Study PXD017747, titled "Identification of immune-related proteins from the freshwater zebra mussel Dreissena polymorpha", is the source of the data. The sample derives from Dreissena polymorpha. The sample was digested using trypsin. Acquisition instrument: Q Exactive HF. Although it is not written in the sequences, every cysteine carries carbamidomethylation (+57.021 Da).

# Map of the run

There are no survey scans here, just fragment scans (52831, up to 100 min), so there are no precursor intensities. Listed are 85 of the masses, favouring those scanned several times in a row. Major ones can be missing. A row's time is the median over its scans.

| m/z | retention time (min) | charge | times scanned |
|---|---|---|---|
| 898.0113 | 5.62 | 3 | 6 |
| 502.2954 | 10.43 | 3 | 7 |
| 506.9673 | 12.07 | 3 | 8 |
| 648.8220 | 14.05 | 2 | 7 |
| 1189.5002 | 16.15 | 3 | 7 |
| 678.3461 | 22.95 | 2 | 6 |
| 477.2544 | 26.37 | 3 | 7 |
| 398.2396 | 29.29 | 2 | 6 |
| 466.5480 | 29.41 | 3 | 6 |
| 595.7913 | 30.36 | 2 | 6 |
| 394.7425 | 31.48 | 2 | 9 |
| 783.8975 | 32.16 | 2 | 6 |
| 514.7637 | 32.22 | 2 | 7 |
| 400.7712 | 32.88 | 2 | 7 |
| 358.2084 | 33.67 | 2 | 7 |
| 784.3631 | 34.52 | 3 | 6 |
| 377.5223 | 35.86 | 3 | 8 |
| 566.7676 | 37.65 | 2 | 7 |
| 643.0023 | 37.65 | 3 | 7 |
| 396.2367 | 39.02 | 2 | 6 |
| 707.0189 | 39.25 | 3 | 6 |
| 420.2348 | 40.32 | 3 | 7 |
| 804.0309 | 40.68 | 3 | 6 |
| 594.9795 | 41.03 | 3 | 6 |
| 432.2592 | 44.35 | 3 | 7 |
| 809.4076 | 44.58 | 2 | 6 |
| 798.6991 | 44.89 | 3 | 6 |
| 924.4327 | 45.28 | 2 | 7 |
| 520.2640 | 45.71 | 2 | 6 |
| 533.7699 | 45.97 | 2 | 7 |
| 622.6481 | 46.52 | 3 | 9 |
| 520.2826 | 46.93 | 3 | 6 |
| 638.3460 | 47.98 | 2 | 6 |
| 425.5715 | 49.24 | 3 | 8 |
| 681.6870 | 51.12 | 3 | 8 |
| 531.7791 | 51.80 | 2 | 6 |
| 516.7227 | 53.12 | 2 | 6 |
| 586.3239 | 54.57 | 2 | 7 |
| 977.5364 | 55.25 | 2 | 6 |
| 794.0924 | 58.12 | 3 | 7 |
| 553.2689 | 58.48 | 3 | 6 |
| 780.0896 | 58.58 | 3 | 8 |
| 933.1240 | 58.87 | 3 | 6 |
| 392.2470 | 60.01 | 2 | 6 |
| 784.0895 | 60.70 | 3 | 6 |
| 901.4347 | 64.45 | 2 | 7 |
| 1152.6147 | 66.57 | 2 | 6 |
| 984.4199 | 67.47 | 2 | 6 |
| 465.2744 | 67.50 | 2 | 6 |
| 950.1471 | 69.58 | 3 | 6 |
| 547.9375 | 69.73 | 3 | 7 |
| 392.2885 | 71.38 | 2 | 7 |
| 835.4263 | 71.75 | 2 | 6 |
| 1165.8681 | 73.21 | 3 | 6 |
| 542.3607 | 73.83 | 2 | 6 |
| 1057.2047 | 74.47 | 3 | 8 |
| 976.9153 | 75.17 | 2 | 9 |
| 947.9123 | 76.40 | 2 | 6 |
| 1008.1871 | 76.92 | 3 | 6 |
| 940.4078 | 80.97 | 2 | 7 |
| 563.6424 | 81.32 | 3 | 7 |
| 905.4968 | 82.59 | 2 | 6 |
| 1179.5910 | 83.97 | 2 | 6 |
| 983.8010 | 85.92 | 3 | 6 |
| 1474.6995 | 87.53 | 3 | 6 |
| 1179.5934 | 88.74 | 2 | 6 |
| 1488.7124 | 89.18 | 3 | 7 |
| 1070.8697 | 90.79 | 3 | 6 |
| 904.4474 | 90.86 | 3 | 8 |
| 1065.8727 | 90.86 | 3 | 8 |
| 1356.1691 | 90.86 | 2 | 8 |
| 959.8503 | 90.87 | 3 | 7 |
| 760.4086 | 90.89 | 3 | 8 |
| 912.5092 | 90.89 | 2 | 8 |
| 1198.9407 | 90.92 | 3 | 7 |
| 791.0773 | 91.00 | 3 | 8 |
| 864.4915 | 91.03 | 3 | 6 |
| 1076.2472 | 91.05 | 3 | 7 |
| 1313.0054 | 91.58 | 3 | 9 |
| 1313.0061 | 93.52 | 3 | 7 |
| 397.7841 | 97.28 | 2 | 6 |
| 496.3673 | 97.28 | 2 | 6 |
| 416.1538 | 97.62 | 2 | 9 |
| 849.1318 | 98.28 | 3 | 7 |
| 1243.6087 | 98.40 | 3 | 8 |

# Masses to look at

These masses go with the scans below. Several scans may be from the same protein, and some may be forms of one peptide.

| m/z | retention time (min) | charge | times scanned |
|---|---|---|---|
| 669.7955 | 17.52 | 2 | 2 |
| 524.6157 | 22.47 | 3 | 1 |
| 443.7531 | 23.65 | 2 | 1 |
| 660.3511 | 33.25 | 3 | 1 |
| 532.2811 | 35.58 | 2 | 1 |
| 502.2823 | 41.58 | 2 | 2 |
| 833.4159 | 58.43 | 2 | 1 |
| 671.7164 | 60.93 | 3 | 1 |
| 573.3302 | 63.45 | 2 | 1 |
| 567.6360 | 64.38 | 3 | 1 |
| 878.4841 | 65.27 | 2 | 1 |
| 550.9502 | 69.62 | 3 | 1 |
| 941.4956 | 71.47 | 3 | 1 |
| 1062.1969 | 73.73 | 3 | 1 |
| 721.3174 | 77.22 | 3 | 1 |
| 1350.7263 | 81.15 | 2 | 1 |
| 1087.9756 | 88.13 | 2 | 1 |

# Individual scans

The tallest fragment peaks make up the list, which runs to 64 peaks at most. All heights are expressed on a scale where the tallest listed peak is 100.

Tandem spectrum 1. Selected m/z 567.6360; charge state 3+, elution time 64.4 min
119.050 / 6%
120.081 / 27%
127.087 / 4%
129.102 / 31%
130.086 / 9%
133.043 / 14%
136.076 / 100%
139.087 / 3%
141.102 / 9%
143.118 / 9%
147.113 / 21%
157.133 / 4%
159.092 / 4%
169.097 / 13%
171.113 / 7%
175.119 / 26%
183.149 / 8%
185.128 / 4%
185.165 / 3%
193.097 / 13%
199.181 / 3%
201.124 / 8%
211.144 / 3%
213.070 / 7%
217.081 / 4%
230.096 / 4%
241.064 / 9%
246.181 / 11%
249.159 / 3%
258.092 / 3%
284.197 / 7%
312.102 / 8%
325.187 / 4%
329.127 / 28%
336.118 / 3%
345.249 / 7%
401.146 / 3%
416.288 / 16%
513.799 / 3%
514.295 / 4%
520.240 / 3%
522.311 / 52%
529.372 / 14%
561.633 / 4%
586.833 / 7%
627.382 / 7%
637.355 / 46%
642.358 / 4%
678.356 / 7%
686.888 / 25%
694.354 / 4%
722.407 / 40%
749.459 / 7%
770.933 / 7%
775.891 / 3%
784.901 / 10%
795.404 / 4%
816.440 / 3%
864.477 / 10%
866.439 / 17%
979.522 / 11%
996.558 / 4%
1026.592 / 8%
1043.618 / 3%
Ions assigned:
  175.119 y_1
  1043.618 y_9
  522.311 y_9++
  586.833 y_10++
  637.355 y_11++
  686.888 y_12++
  722.407 y_13++
  770.933 y_14++
  514.295 y_14+++
  258.092 b_2
  329.127 b_3
  816.440 y_7-NH3
  1026.592 y_9-NH3
  513.799 y_9-NH3++
  133.043 a_1
  230.096 a_2
  561.633 precursor-H2O+++
  325.187 internal PLN
  120.081 imm F
Suggested sequence: CPAVTEPLNFLAGRR
How sure: 0.99

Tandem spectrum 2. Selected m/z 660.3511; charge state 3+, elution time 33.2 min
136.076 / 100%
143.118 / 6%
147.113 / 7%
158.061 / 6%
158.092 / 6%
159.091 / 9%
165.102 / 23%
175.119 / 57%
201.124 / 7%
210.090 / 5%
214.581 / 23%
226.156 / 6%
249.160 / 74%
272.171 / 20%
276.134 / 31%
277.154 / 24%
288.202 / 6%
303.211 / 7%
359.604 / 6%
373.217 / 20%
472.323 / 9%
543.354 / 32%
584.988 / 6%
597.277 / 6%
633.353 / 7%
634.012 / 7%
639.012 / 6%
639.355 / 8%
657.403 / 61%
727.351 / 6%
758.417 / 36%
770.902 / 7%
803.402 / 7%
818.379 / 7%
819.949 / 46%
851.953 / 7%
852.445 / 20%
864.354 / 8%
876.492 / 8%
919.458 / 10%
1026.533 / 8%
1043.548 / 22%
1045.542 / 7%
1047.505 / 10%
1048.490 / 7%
Ions assigned:
  175.119 y_1
  288.202 y_2
  472.323 y_4
  543.354 y_5
  657.403 y_6
  851.953 y_14++
  277.154 b_2
  919.458 b_7
  1047.505 b_8
  158.092 y_1-NH3
  1043.548 y_9-NH3
  819.949 y_14-CH4SO++
  249.160 a_2
  639.012 precursor-CH4SO+++
  136.076 imm Y
Suggested sequence: YLVEREEQM[Oxidation]KNAAIIR
How sure: 0.99

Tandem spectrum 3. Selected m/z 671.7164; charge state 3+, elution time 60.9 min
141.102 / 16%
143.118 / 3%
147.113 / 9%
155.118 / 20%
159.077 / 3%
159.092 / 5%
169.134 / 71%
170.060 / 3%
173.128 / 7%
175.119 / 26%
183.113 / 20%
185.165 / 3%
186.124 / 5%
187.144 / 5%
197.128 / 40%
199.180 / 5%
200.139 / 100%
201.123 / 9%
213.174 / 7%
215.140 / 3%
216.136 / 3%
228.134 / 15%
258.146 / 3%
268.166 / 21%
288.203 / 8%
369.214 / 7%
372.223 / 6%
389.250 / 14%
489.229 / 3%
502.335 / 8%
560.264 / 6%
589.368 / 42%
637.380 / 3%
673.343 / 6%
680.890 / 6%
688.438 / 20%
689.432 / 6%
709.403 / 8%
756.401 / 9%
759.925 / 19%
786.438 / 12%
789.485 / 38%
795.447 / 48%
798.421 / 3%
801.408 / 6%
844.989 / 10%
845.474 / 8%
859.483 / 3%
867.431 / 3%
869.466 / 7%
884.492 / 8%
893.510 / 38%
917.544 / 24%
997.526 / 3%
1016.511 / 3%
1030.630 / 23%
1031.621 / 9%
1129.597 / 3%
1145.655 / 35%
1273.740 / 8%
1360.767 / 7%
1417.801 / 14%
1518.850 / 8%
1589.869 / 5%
Ions assigned:
  175.119 y_1
  288.203 y_2
  389.250 y_3
  502.335 y_4
  589.368 y_5
  688.438 y_6
  789.485 y_7
  917.544 y_8
  1030.630 y_9
  1145.655 y_10
  1273.740 y_11
  637.380 y_11++
  1360.767 y_12
  680.890 y_12++
  1417.801 y_13
  709.403 y_13++
  1518.850 y_14
  759.925 y_14++
  1589.869 y_15
  795.447 y_15++
  844.989 y_16++
  893.510 y_17++
  228.134 b_2
  756.401 b_15++
  372.223 y_3-NH3
  186.124 y_3-H2O++
  786.438 y_15-H2O++
  884.492 y_17-H2O++
  200.139 a_2
  159.077 internal TG
  169.134 internal PV-CO
  173.128 internal TV-CO
  183.113 internal TV-H2O
  187.144 internal IT-CO
  197.128 internal PV
  201.123 internal TV
  215.140 internal IT
  216.136 internal SK
  268.166 internal PVA
  369.214 internal PVAT
Suggested sequence: NIPVATGSKDLQTVSITLR
How sure: 0.99

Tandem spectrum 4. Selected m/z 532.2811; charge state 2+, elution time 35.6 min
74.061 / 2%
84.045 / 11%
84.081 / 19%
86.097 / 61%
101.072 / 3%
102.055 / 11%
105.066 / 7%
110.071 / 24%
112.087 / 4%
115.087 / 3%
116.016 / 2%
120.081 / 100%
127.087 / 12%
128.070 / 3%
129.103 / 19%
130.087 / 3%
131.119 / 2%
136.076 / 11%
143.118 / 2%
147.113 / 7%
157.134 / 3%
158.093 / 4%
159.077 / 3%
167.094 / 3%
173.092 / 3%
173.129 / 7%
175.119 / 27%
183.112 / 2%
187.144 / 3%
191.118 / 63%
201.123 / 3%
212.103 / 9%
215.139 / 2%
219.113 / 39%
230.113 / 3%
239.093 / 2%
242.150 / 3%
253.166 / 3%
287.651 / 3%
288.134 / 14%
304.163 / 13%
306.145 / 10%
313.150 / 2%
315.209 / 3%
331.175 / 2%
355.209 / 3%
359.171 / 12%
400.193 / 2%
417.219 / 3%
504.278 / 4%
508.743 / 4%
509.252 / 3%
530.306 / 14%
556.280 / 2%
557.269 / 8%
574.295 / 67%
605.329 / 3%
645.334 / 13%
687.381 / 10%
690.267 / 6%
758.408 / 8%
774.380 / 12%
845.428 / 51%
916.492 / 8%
Ions assigned:
  175.119 y_1
  574.295 y_5
  287.651 y_5++
  687.381 y_6
  916.492 y_9
  219.113 b_2
  306.145 b_3
  158.093 y_1-NH3
  556.280 y_5-H2O
  557.269 y_5-NH3
  288.134 b_3-H2O
  359.171 b_4-H2O
  191.118 a_2
  159.077 internal AS
  212.103 internal PN
  230.113 internal ASA
  313.150 internal PNT
  74.061 imm T
  86.097 imm L/I
  112.087 imm R-NH3
  120.081 imm F
Suggested sequence: FASAIPNTSR
How sure: 0.99

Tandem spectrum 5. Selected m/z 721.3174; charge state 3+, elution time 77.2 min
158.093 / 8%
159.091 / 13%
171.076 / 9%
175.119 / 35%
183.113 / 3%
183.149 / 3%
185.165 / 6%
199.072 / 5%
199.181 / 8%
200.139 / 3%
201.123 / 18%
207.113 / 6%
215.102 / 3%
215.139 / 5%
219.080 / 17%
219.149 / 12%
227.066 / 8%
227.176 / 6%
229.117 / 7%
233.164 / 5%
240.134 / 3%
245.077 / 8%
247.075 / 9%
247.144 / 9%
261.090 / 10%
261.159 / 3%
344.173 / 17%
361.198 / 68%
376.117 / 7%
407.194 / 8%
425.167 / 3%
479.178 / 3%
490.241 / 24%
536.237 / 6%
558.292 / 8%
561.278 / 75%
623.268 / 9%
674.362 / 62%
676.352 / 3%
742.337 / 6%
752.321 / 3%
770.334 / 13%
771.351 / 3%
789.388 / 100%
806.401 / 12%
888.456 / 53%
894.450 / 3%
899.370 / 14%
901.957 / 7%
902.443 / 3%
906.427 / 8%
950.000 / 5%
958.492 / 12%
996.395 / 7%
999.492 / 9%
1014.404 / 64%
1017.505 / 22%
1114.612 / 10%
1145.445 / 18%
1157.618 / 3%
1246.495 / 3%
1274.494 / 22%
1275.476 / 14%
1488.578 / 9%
Ions assigned:
  175.119 y_1
  361.198 y_2
  490.241 y_3
  561.278 y_4
  674.362 y_5
  789.388 y_6
  888.456 y_7
  1017.505 y_8
  407.194 b_3
  536.237 b_4
  623.268 b_5
  770.334 b_6
  899.370 b_7
  1014.404 b_8
  1145.445 b_9
  1274.494 b_10
  1488.578 b_12
  158.093 y_1-NH3
  344.173 y_2-NH3
  999.492 y_8-H2O
  752.321 b_6-H2O
  996.395 b_8-H2O
  742.337 a_6
  1246.495 a_10
  201.123 internal EV-CO
  215.102 internal VD
  219.080 internal DM-CO
  227.066 internal DE-H2O
  229.117 internal EV
  245.077 internal DE
  247.075 internal DM
  261.090 internal ME
  376.117 internal EDM
  479.178 internal DESF
  159.091 imm W
Suggested sequence: KYDESFEDMEVDIAEWR
How sure: 0.99

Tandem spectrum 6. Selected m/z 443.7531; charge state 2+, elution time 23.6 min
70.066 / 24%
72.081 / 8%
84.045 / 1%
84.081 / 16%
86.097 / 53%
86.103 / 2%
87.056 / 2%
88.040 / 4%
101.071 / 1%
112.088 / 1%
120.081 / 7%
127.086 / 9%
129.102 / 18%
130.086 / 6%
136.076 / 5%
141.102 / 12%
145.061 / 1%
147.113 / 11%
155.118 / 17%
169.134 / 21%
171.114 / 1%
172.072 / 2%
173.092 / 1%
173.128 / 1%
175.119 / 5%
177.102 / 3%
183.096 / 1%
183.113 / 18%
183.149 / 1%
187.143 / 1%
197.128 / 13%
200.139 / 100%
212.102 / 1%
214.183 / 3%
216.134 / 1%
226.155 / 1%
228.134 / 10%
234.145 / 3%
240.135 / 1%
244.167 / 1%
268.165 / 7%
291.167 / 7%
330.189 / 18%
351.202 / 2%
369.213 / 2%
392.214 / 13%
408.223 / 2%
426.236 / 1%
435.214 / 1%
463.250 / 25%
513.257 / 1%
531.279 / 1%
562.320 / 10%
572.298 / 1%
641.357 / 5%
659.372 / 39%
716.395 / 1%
Relative to scan 3, this peptide measures about 1126.64 Da lighter. The peaks in common include that scan's b_2. Moved by the same mass, divided by the ion's charge: scan 3's y_13 to 291.167 (y_3 here), y_14 to 392.214 (y_4 here), y_17++ to 330.189 (y_7++ here).
Ions assigned:
  147.113 y_1
  234.145 y_2
  291.167 y_3
  392.214 y_4
  463.250 y_5
  562.320 y_6
  659.372 y_7
  330.189 y_7++
  228.134 b_2
  129.102 y_1-H2O
  130.086 y_1-NH3
  216.134 y_2-H2O
  641.357 y_7-H2O
  87.056 a_1
  200.139 a_2
  145.061 internal GS
  169.134 internal PV-CO
  171.114 internal VA
  173.092 internal AT
  197.128 internal PV
  268.165 internal PVA
  369.213 internal PVAT
  426.236 internal PVATG
  70.066 imm P
  72.081 imm V
  84.081 imm K-NH3
  86.097 imm L/I
Suggested sequence: NIPVATGSK
How sure: 0.99

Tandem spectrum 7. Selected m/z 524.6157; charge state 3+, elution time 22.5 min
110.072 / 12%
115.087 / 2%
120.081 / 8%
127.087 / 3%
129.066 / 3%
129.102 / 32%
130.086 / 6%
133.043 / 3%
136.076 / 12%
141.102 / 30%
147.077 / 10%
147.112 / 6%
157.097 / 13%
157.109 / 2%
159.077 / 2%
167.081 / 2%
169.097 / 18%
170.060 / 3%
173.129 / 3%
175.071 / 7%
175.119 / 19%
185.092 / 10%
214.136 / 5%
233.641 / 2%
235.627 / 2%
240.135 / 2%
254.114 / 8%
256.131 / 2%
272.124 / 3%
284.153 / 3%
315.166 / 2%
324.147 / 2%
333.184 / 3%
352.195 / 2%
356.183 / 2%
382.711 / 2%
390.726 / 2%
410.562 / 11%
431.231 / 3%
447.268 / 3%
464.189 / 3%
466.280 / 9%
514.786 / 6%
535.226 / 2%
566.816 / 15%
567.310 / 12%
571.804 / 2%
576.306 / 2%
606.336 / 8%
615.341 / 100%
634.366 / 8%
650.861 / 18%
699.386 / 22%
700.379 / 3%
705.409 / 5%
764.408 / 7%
Ions assigned:
  175.119 y_1
  466.280 y_4
  233.641 y_4++
  634.366 y_6
  705.409 y_7
  566.816 y_11++
  615.341 y_12++
  650.861 y_13++
  699.386 y_14++
  175.071 b_2
  272.124 b_3
  157.109 y_1-H2O
  352.195 y_3-NH3
  514.786 y_10-NH3++
  606.336 y_12-H2O++
  254.114 b_3-H2O
  147.077 a_2
  141.102 internal PA-CO
  157.097 internal SP-CO
  167.081 internal SP-H2O
  169.097 internal PA
  185.092 internal SP
  240.135 internal APA
  256.131 internal SPA
Suggested sequence: SSPAPSPSRAPAPPPR
How sure: 0.99

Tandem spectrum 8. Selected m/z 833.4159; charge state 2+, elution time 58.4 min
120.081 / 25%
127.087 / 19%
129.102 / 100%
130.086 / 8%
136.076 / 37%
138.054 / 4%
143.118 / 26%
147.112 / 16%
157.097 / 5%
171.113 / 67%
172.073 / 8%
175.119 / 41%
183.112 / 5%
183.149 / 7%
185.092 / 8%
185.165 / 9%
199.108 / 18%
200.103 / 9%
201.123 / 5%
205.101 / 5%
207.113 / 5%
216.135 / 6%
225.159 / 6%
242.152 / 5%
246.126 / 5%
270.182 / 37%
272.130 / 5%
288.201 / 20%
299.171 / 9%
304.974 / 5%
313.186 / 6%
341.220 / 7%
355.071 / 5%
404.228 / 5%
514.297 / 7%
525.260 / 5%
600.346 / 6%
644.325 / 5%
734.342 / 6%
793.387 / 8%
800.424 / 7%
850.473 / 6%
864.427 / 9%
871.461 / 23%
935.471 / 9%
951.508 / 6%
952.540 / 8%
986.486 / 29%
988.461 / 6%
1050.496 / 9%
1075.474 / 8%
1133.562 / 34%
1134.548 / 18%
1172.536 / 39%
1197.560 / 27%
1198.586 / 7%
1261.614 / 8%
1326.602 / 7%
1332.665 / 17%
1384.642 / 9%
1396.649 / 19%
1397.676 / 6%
Ions assigned:
  175.119 y_1
  404.228 y_3
  793.387 y_6
  864.427 y_7
  935.471 y_8
  1050.496 y_9
  1197.560 y_10
  1396.649 y_12
  171.113 b_2
  270.182 b_3
  341.220 b_4
  600.346 y_5-CH4SO
  800.424 y_7-CH4SO
  871.461 y_8-CH4SO
  1133.562 y_10-CH4SO
  1261.614 y_11-CH4SO
  1332.665 y_12-CH4SO
  143.118 a_2
  299.171 internal VAQ
  120.081 imm F
Suggested sequence: AVVAQFDAAEM[Oxidation]ITQR
How sure: 0.99

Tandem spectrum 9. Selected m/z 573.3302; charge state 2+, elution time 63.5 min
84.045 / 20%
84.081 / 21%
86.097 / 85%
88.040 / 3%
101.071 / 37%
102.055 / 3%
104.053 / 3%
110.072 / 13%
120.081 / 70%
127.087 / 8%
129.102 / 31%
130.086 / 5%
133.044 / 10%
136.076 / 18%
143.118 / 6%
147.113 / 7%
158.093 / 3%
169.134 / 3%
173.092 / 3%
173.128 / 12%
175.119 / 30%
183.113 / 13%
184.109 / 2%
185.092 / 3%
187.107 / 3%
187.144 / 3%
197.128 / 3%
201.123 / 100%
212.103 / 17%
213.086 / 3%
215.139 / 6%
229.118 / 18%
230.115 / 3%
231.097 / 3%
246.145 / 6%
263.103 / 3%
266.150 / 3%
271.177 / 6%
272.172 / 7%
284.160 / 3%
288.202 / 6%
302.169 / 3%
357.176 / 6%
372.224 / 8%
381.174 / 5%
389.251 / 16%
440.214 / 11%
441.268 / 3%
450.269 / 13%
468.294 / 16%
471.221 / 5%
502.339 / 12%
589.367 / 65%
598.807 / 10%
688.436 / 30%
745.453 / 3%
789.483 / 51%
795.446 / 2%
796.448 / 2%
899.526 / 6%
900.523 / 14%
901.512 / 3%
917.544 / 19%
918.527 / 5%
Compared with scan 3, the neutral mass is about 867.48 Da lighter. The peaks in common include that scan's y_1, y_2, y_3, y_4, y_5, y_6, y_7 and y_8.
Ions assigned:
  175.119 y_1
  288.202 y_2
  389.251 y_3
  502.339 y_4
  589.367 y_5
  688.436 y_6
  789.483 y_7
  917.544 y_8
  229.118 b_2
  357.176 b_3
  158.093 y_1-NH3
  271.177 y_2-NH3
  372.224 y_3-NH3
  899.526 y_8-H2O
  900.523 y_8-NH3
  450.269 y_8-H2O++
  440.214 b_4-H2O
  88.040 a_1
  201.123 a_2
  187.107 internal VS
  187.144 internal IT-CO
  197.128 internal IT-H2O
  212.103 internal QT-H2O
  215.139 internal IT
  230.115 internal QT
  284.160 internal SIT-H2O
  302.169 internal SIT
  84.045 imm Q-NH3
  86.097 imm L/I
  101.071 imm Q
Suggested sequence: DLQTVSITLR
How sure: 0.99

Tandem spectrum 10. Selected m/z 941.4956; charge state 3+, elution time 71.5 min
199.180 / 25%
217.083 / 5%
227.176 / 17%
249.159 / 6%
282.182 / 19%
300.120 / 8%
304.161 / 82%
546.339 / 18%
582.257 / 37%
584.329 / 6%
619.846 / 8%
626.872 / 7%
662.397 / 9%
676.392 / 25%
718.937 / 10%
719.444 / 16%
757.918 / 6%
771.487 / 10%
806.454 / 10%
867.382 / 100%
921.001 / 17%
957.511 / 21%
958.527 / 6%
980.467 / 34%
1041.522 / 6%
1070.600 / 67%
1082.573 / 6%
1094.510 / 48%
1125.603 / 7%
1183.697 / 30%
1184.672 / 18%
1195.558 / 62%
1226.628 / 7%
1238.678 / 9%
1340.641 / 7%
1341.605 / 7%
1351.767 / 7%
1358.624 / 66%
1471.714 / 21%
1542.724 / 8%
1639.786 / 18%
Ions assigned:
  304.161 y_2
  582.257 y_4
  867.382 y_7
  980.467 y_8
  1094.510 y_9
  1195.558 y_10
  1358.624 y_11
  1471.714 y_12
  1542.724 y_13
  1639.786 y_14
  227.176 b_2
  546.339 b_4
  771.487 b_6
  1070.600 b_9
  1183.697 b_10
  1351.767 b_12
  676.392 b_12++
  1341.605 y_11-NH3
  199.180 a_2
  282.182 internal LPA
  300.120 internal PSD
Suggested sequence: ILYRPKPSDLPAIYTNLGIDYDER
How sure: 0.99

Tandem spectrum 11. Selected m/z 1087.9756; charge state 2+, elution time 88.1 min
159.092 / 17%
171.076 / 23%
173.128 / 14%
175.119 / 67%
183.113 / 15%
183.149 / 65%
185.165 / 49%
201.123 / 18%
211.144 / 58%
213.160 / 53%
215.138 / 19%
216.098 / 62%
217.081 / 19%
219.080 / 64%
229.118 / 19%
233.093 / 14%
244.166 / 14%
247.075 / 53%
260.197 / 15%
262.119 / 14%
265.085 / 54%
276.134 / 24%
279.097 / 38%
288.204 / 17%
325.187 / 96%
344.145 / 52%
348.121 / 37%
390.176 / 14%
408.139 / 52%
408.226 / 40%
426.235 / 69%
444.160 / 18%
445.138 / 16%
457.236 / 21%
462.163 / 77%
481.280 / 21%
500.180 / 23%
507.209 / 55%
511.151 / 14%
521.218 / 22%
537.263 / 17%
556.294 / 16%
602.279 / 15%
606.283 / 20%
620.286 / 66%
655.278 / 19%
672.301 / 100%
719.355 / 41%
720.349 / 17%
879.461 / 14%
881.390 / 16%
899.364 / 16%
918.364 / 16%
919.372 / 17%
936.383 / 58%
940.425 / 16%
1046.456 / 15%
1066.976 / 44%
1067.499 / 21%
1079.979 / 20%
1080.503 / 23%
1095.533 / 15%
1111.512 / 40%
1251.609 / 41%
Ions assigned:
  265.085 y_2
  511.151 y_4
  936.383 y_8
  213.160 b_2
  620.286 b_5
  719.355 b_6
  1111.512 b_9
  247.075 y_2-H2O
  918.364 y_8-H2O
  602.279 b_5-H2O
  185.165 a_2
  325.187 internal PIN
  344.145 internal DEV
  348.121 internal TMD
  390.176 internal NFQ
  408.139 internal YDE
  426.235 internal PINT
  462.163 internal NTMD
  507.209 internal VYDE
  521.218 internal MNFQ
  672.301 internal PINTMD
  919.372 y_8-H2O isotope
Suggested sequence: LVYDEVMNFQPINTMDMD
How sure: 0.90

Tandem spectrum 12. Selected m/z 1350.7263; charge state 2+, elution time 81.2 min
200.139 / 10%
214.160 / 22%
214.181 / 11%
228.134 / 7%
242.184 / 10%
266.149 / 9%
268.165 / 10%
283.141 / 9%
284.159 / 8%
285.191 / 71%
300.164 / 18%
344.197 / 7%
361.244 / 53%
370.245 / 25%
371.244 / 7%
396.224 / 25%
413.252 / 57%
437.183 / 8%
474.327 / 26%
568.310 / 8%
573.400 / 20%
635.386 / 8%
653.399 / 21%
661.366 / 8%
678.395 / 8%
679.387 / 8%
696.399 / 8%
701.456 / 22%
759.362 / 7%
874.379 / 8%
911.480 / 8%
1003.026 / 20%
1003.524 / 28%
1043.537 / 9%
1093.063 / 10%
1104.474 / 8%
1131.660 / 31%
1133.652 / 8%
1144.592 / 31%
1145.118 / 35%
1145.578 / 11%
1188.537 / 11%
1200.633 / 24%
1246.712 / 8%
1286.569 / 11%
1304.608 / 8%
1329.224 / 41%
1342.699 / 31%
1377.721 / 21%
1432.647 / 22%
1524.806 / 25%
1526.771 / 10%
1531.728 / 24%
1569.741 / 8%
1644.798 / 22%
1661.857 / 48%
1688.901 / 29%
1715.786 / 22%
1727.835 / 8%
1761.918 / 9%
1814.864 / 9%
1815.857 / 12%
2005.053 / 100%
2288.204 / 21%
Ions assigned: none made
Suggested sequence: not identified

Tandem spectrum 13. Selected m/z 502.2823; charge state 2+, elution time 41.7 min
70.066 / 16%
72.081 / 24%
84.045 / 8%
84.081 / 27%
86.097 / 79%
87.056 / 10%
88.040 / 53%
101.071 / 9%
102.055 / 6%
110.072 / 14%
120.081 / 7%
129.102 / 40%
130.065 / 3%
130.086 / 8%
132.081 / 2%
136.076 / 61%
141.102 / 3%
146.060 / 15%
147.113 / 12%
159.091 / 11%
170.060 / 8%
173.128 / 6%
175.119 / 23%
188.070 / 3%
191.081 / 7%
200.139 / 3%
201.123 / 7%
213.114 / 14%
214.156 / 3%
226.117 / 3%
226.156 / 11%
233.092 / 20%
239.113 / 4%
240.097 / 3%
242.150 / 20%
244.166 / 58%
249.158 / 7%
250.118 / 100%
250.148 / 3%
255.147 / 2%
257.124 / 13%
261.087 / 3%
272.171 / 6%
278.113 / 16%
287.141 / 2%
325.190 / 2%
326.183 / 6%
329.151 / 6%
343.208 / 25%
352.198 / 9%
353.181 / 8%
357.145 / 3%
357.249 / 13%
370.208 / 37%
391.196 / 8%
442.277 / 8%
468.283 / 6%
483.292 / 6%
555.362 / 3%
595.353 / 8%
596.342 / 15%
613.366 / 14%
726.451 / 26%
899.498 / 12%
Ions assigned:
  147.113 y_1
  244.166 y_2
  357.249 y_3
  613.366 y_5
  726.451 y_6
  278.113 b_2
  391.196 b_3
  129.102 y_1-H2O
  130.086 y_1-NH3
  226.156 y_2-H2O
  468.283 y_4-NH3
  596.342 y_5-NH3
  261.087 b_2-NH3
  87.056 a_1
  250.118 a_2
  214.156 internal IQ-CO
  242.150 internal IQ
  257.124 internal QQ
  370.208 internal IQQ
  483.292 internal IQQL
  70.066 imm P
  84.045 imm Q-NH3
  84.081 imm K-NH3
  86.097 imm L/I
  101.071 imm Q
  136.076 imm Y
Suggested sequence: NYIQQLPK
How sure: 0.99

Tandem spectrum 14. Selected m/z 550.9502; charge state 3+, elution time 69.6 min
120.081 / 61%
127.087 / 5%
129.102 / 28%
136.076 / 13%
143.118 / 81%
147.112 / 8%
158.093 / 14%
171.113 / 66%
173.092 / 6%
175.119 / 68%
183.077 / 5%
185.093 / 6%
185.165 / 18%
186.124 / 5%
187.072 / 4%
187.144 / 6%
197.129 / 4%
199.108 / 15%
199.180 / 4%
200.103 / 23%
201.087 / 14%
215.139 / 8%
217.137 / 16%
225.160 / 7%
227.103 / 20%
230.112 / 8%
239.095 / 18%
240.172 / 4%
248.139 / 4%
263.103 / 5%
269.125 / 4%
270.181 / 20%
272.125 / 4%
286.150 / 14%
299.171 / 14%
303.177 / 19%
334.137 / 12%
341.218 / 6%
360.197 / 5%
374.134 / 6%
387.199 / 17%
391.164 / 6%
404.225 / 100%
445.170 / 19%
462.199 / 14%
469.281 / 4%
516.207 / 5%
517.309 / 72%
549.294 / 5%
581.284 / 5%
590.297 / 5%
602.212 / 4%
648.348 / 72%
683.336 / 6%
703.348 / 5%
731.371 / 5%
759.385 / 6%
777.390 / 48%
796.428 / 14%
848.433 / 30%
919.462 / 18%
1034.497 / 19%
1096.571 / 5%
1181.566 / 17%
Ions assigned:
  175.119 y_1
  303.177 y_2
  404.225 y_3
  517.309 y_4
  648.348 y_5
  777.390 y_6
  848.433 y_7
  919.462 y_8
  1034.497 y_9
  1181.566 y_10
  171.113 b_2
  270.181 b_3
  341.218 b_4
  469.281 b_5
  731.371 b_7
  158.093 y_1-NH3
  286.150 y_2-NH3
  387.199 y_3-NH3
  759.385 y_6-H2O
  143.118 a_2
  173.092 internal AE-CO
  183.077 internal AE-H2O
  187.072 internal DA
  187.144 internal IT-CO
  197.129 internal IT-H2O
  200.103 internal AQ
  201.087 internal AE
  215.139 internal IT
  230.112 internal TQ
  263.103 internal FD
  272.125 internal AAE
  299.171 internal VAQ
  334.137 internal FDA
  391.164 internal QFD
  462.199 internal AQFD
  120.081 imm F
Suggested sequence: AVVAQFDAAEMITQR isolated at M+1
How sure: 0.99

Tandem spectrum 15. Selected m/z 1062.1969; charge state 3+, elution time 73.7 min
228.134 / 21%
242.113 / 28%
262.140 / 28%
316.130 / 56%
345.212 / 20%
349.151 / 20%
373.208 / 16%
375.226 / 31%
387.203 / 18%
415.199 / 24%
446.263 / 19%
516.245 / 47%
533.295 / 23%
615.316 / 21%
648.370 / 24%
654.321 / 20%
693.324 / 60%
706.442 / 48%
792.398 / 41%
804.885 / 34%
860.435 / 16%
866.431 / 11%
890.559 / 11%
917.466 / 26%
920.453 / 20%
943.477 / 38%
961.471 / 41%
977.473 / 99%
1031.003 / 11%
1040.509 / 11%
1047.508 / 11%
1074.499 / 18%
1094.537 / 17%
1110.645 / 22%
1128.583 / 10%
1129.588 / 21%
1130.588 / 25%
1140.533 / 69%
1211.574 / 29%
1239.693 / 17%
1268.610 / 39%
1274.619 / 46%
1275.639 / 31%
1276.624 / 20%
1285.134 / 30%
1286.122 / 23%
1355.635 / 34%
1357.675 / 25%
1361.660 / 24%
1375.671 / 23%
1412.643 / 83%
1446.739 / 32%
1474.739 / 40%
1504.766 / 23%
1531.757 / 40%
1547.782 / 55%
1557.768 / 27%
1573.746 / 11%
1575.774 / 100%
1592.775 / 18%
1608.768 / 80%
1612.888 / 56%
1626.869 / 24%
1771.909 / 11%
Ions assigned:
  262.140 y_2
  375.226 y_3
  446.263 y_4
  533.295 y_5
  693.324 y_6
  792.398 y_7
  920.453 y_8
  977.473 y_9
  1140.533 y_10
  1211.574 y_11
  1268.610 y_12
  1355.635 y_13
  1412.643 y_14
  1608.768 y_16
  804.885 y_16++
  1285.134 y_24++
  387.203 b_3
  516.245 b_4
  615.316 b_5
  1274.619 b_10
  1361.660 b_11
  1474.739 b_12
  1575.774 b_13
  1771.909 b_15
  1276.624 y_24-NH3++
  1557.768 b_13-H2O
  1446.739 a_12
  1547.782 a_13
  228.134 internal QV
  316.130 internal WE
  349.151 internal YGQ
  415.199 internal VWE
Suggested sequence: TVWEVPNRYESLTPVGSGAYGQVCSALDK isolated at M+1
How sure: 0.90

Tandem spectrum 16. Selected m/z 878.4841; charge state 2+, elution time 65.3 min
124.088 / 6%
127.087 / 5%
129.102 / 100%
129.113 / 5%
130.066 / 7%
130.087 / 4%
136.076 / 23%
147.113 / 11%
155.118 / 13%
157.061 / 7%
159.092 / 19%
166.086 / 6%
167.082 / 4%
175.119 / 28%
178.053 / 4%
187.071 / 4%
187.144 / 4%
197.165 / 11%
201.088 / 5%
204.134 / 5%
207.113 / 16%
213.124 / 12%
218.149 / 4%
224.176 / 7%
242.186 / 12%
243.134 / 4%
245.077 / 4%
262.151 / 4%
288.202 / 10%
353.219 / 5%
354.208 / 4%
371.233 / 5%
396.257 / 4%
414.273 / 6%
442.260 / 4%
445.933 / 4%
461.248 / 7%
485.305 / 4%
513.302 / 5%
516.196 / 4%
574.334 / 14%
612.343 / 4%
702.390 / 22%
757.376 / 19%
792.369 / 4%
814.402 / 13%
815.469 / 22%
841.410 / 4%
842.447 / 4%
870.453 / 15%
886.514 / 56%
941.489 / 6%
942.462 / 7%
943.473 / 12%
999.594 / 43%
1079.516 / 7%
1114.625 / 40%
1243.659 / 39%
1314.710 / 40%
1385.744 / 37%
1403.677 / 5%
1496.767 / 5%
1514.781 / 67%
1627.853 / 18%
Ions assigned:
  175.119 y_1
  262.151 y_2
  461.248 y_4
  574.334 y_5
  702.390 y_6
  815.469 y_7
  886.514 y_8
  999.594 y_9
  1114.625 y_10
  1243.659 y_11
  1314.710 y_12
  1385.744 y_13
  1514.781 y_14
  1627.853 y_15
  242.186 b_2
  371.233 b_3
  442.260 b_4
  513.302 b_5
  757.376 b_7
  870.453 b_8
  941.489 b_9
  1496.767 y_14-H2O
  224.176 b_2-H2O
  353.219 b_3-H2O
  354.208 b_3-NH3
  414.273 a_4
  485.305 a_5
  201.088 internal EA
  243.134 internal IE
  245.077 internal ED
  129.113 imm R
Suggested sequence: KIEAAEDIALQLAQSR
How sure: 0.99

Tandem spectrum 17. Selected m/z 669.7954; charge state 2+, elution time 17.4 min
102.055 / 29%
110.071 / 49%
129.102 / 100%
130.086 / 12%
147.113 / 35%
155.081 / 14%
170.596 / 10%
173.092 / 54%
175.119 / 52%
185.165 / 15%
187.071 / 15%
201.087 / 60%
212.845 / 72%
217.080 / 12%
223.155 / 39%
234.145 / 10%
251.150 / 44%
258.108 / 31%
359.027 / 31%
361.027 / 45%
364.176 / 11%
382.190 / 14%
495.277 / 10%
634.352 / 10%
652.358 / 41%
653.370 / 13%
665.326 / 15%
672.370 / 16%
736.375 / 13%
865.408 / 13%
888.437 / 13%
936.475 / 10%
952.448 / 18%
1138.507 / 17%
Ions assigned:
  147.113 y_1
  234.145 y_2
  665.326 y_6
  736.375 y_7
  865.408 y_8
  952.448 y_9
  1138.507 y_11
  201.087 b_2
  258.108 b_3
  129.102 y_1-H2O
  130.086 y_1-NH3
  672.370 y_7-CH4SO
  888.437 y_9-CH4SO
  173.092 a_2
  102.055 imm E
Suggested sequence: AEGESEAANM[Oxidation]VSK
How sure: 0.99

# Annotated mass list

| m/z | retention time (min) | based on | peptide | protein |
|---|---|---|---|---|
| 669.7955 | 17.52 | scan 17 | AEGESEAANM[Oxidation]VSK | Prohibitin (A0A9D4RVY5) |
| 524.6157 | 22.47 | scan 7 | SSPAPSPSRAPAPPPR | Uncharacterized protein (A0A9D4MVI4) |
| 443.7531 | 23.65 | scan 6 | NIPVATGSK | Prohibitin (A0A9D4RVY5) |
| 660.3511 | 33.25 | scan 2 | YLVEREEQM[Oxidation]KNAAIIR | Prohibitin (A0A9D4RVY5) |
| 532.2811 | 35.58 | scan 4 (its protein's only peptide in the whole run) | FASAIPNTSR | MAGUK p55 subfamily member 6 (A0A9D4DQ46) (rests on one peptide) |
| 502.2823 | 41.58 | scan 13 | NYIQQLPK | mitogen-activated protein kinase (A0A9D4JU70) |
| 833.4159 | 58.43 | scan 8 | AVVAQFDAAEM[Oxidation]ITQR | Prohibitin (A0A9D4RVY5) |
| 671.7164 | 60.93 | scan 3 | NIPVATGSKDLQTVSITLR | Prohibitin (A0A9D4RVY5) |
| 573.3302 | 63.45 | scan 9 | DLQTVSITLR | Prohibitin (A0A9D4RVY5) |
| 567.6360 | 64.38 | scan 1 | CPAVTEPLNFLAGRR | Aldehyde dehydrogenase domain-containing protein (A0A9D4QK56) |
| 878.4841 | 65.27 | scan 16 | KIEAAEDIALQLAQSR | Prohibitin (A0A9D4RVY5) |
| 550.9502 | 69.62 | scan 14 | AVVAQFDAAEMITQR isolated at M+1 | Prohibitin (A0A9D4RVY5) |
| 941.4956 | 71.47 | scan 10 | ILYRPKPSDLPAIYTNLGIDYDER | Prohibitin (A0A9D4RVY5) |
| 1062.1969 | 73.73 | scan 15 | TVWEVPNRYESLTPVGSGAYGQVCSALDK isolated at M+1 | mitogen-activated protein kinase (A0A9D4JU70) |
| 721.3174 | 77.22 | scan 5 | KYDESFEDMEVDIAEWR | mitogen-activated protein kinase (A0A9D4JU70) |
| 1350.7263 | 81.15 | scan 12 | unlabelled | - |
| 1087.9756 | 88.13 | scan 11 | LVYDEVMNFQPINTMDMD | mitogen-activated protein kinase (A0A9D4JU70) |

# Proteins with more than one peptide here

- Scans 2, 3, 6, 8, 9, 10, 14, 16 and 17: 8 peptides of Prohibitin (DPMN_007351, A0A9D4RVY5). These scans cover residues 21-63, 75-89, 144-172 and 186-201 of its 219 residues.
- Scans 5, 11, 13 and 15: 4 peptides of mitogen-activated protein kinase (DPMN_122133, A0A9D4JU70). These scans cover residues 19-47, 260-267, 325-341 and 343-360 of its 360 residues.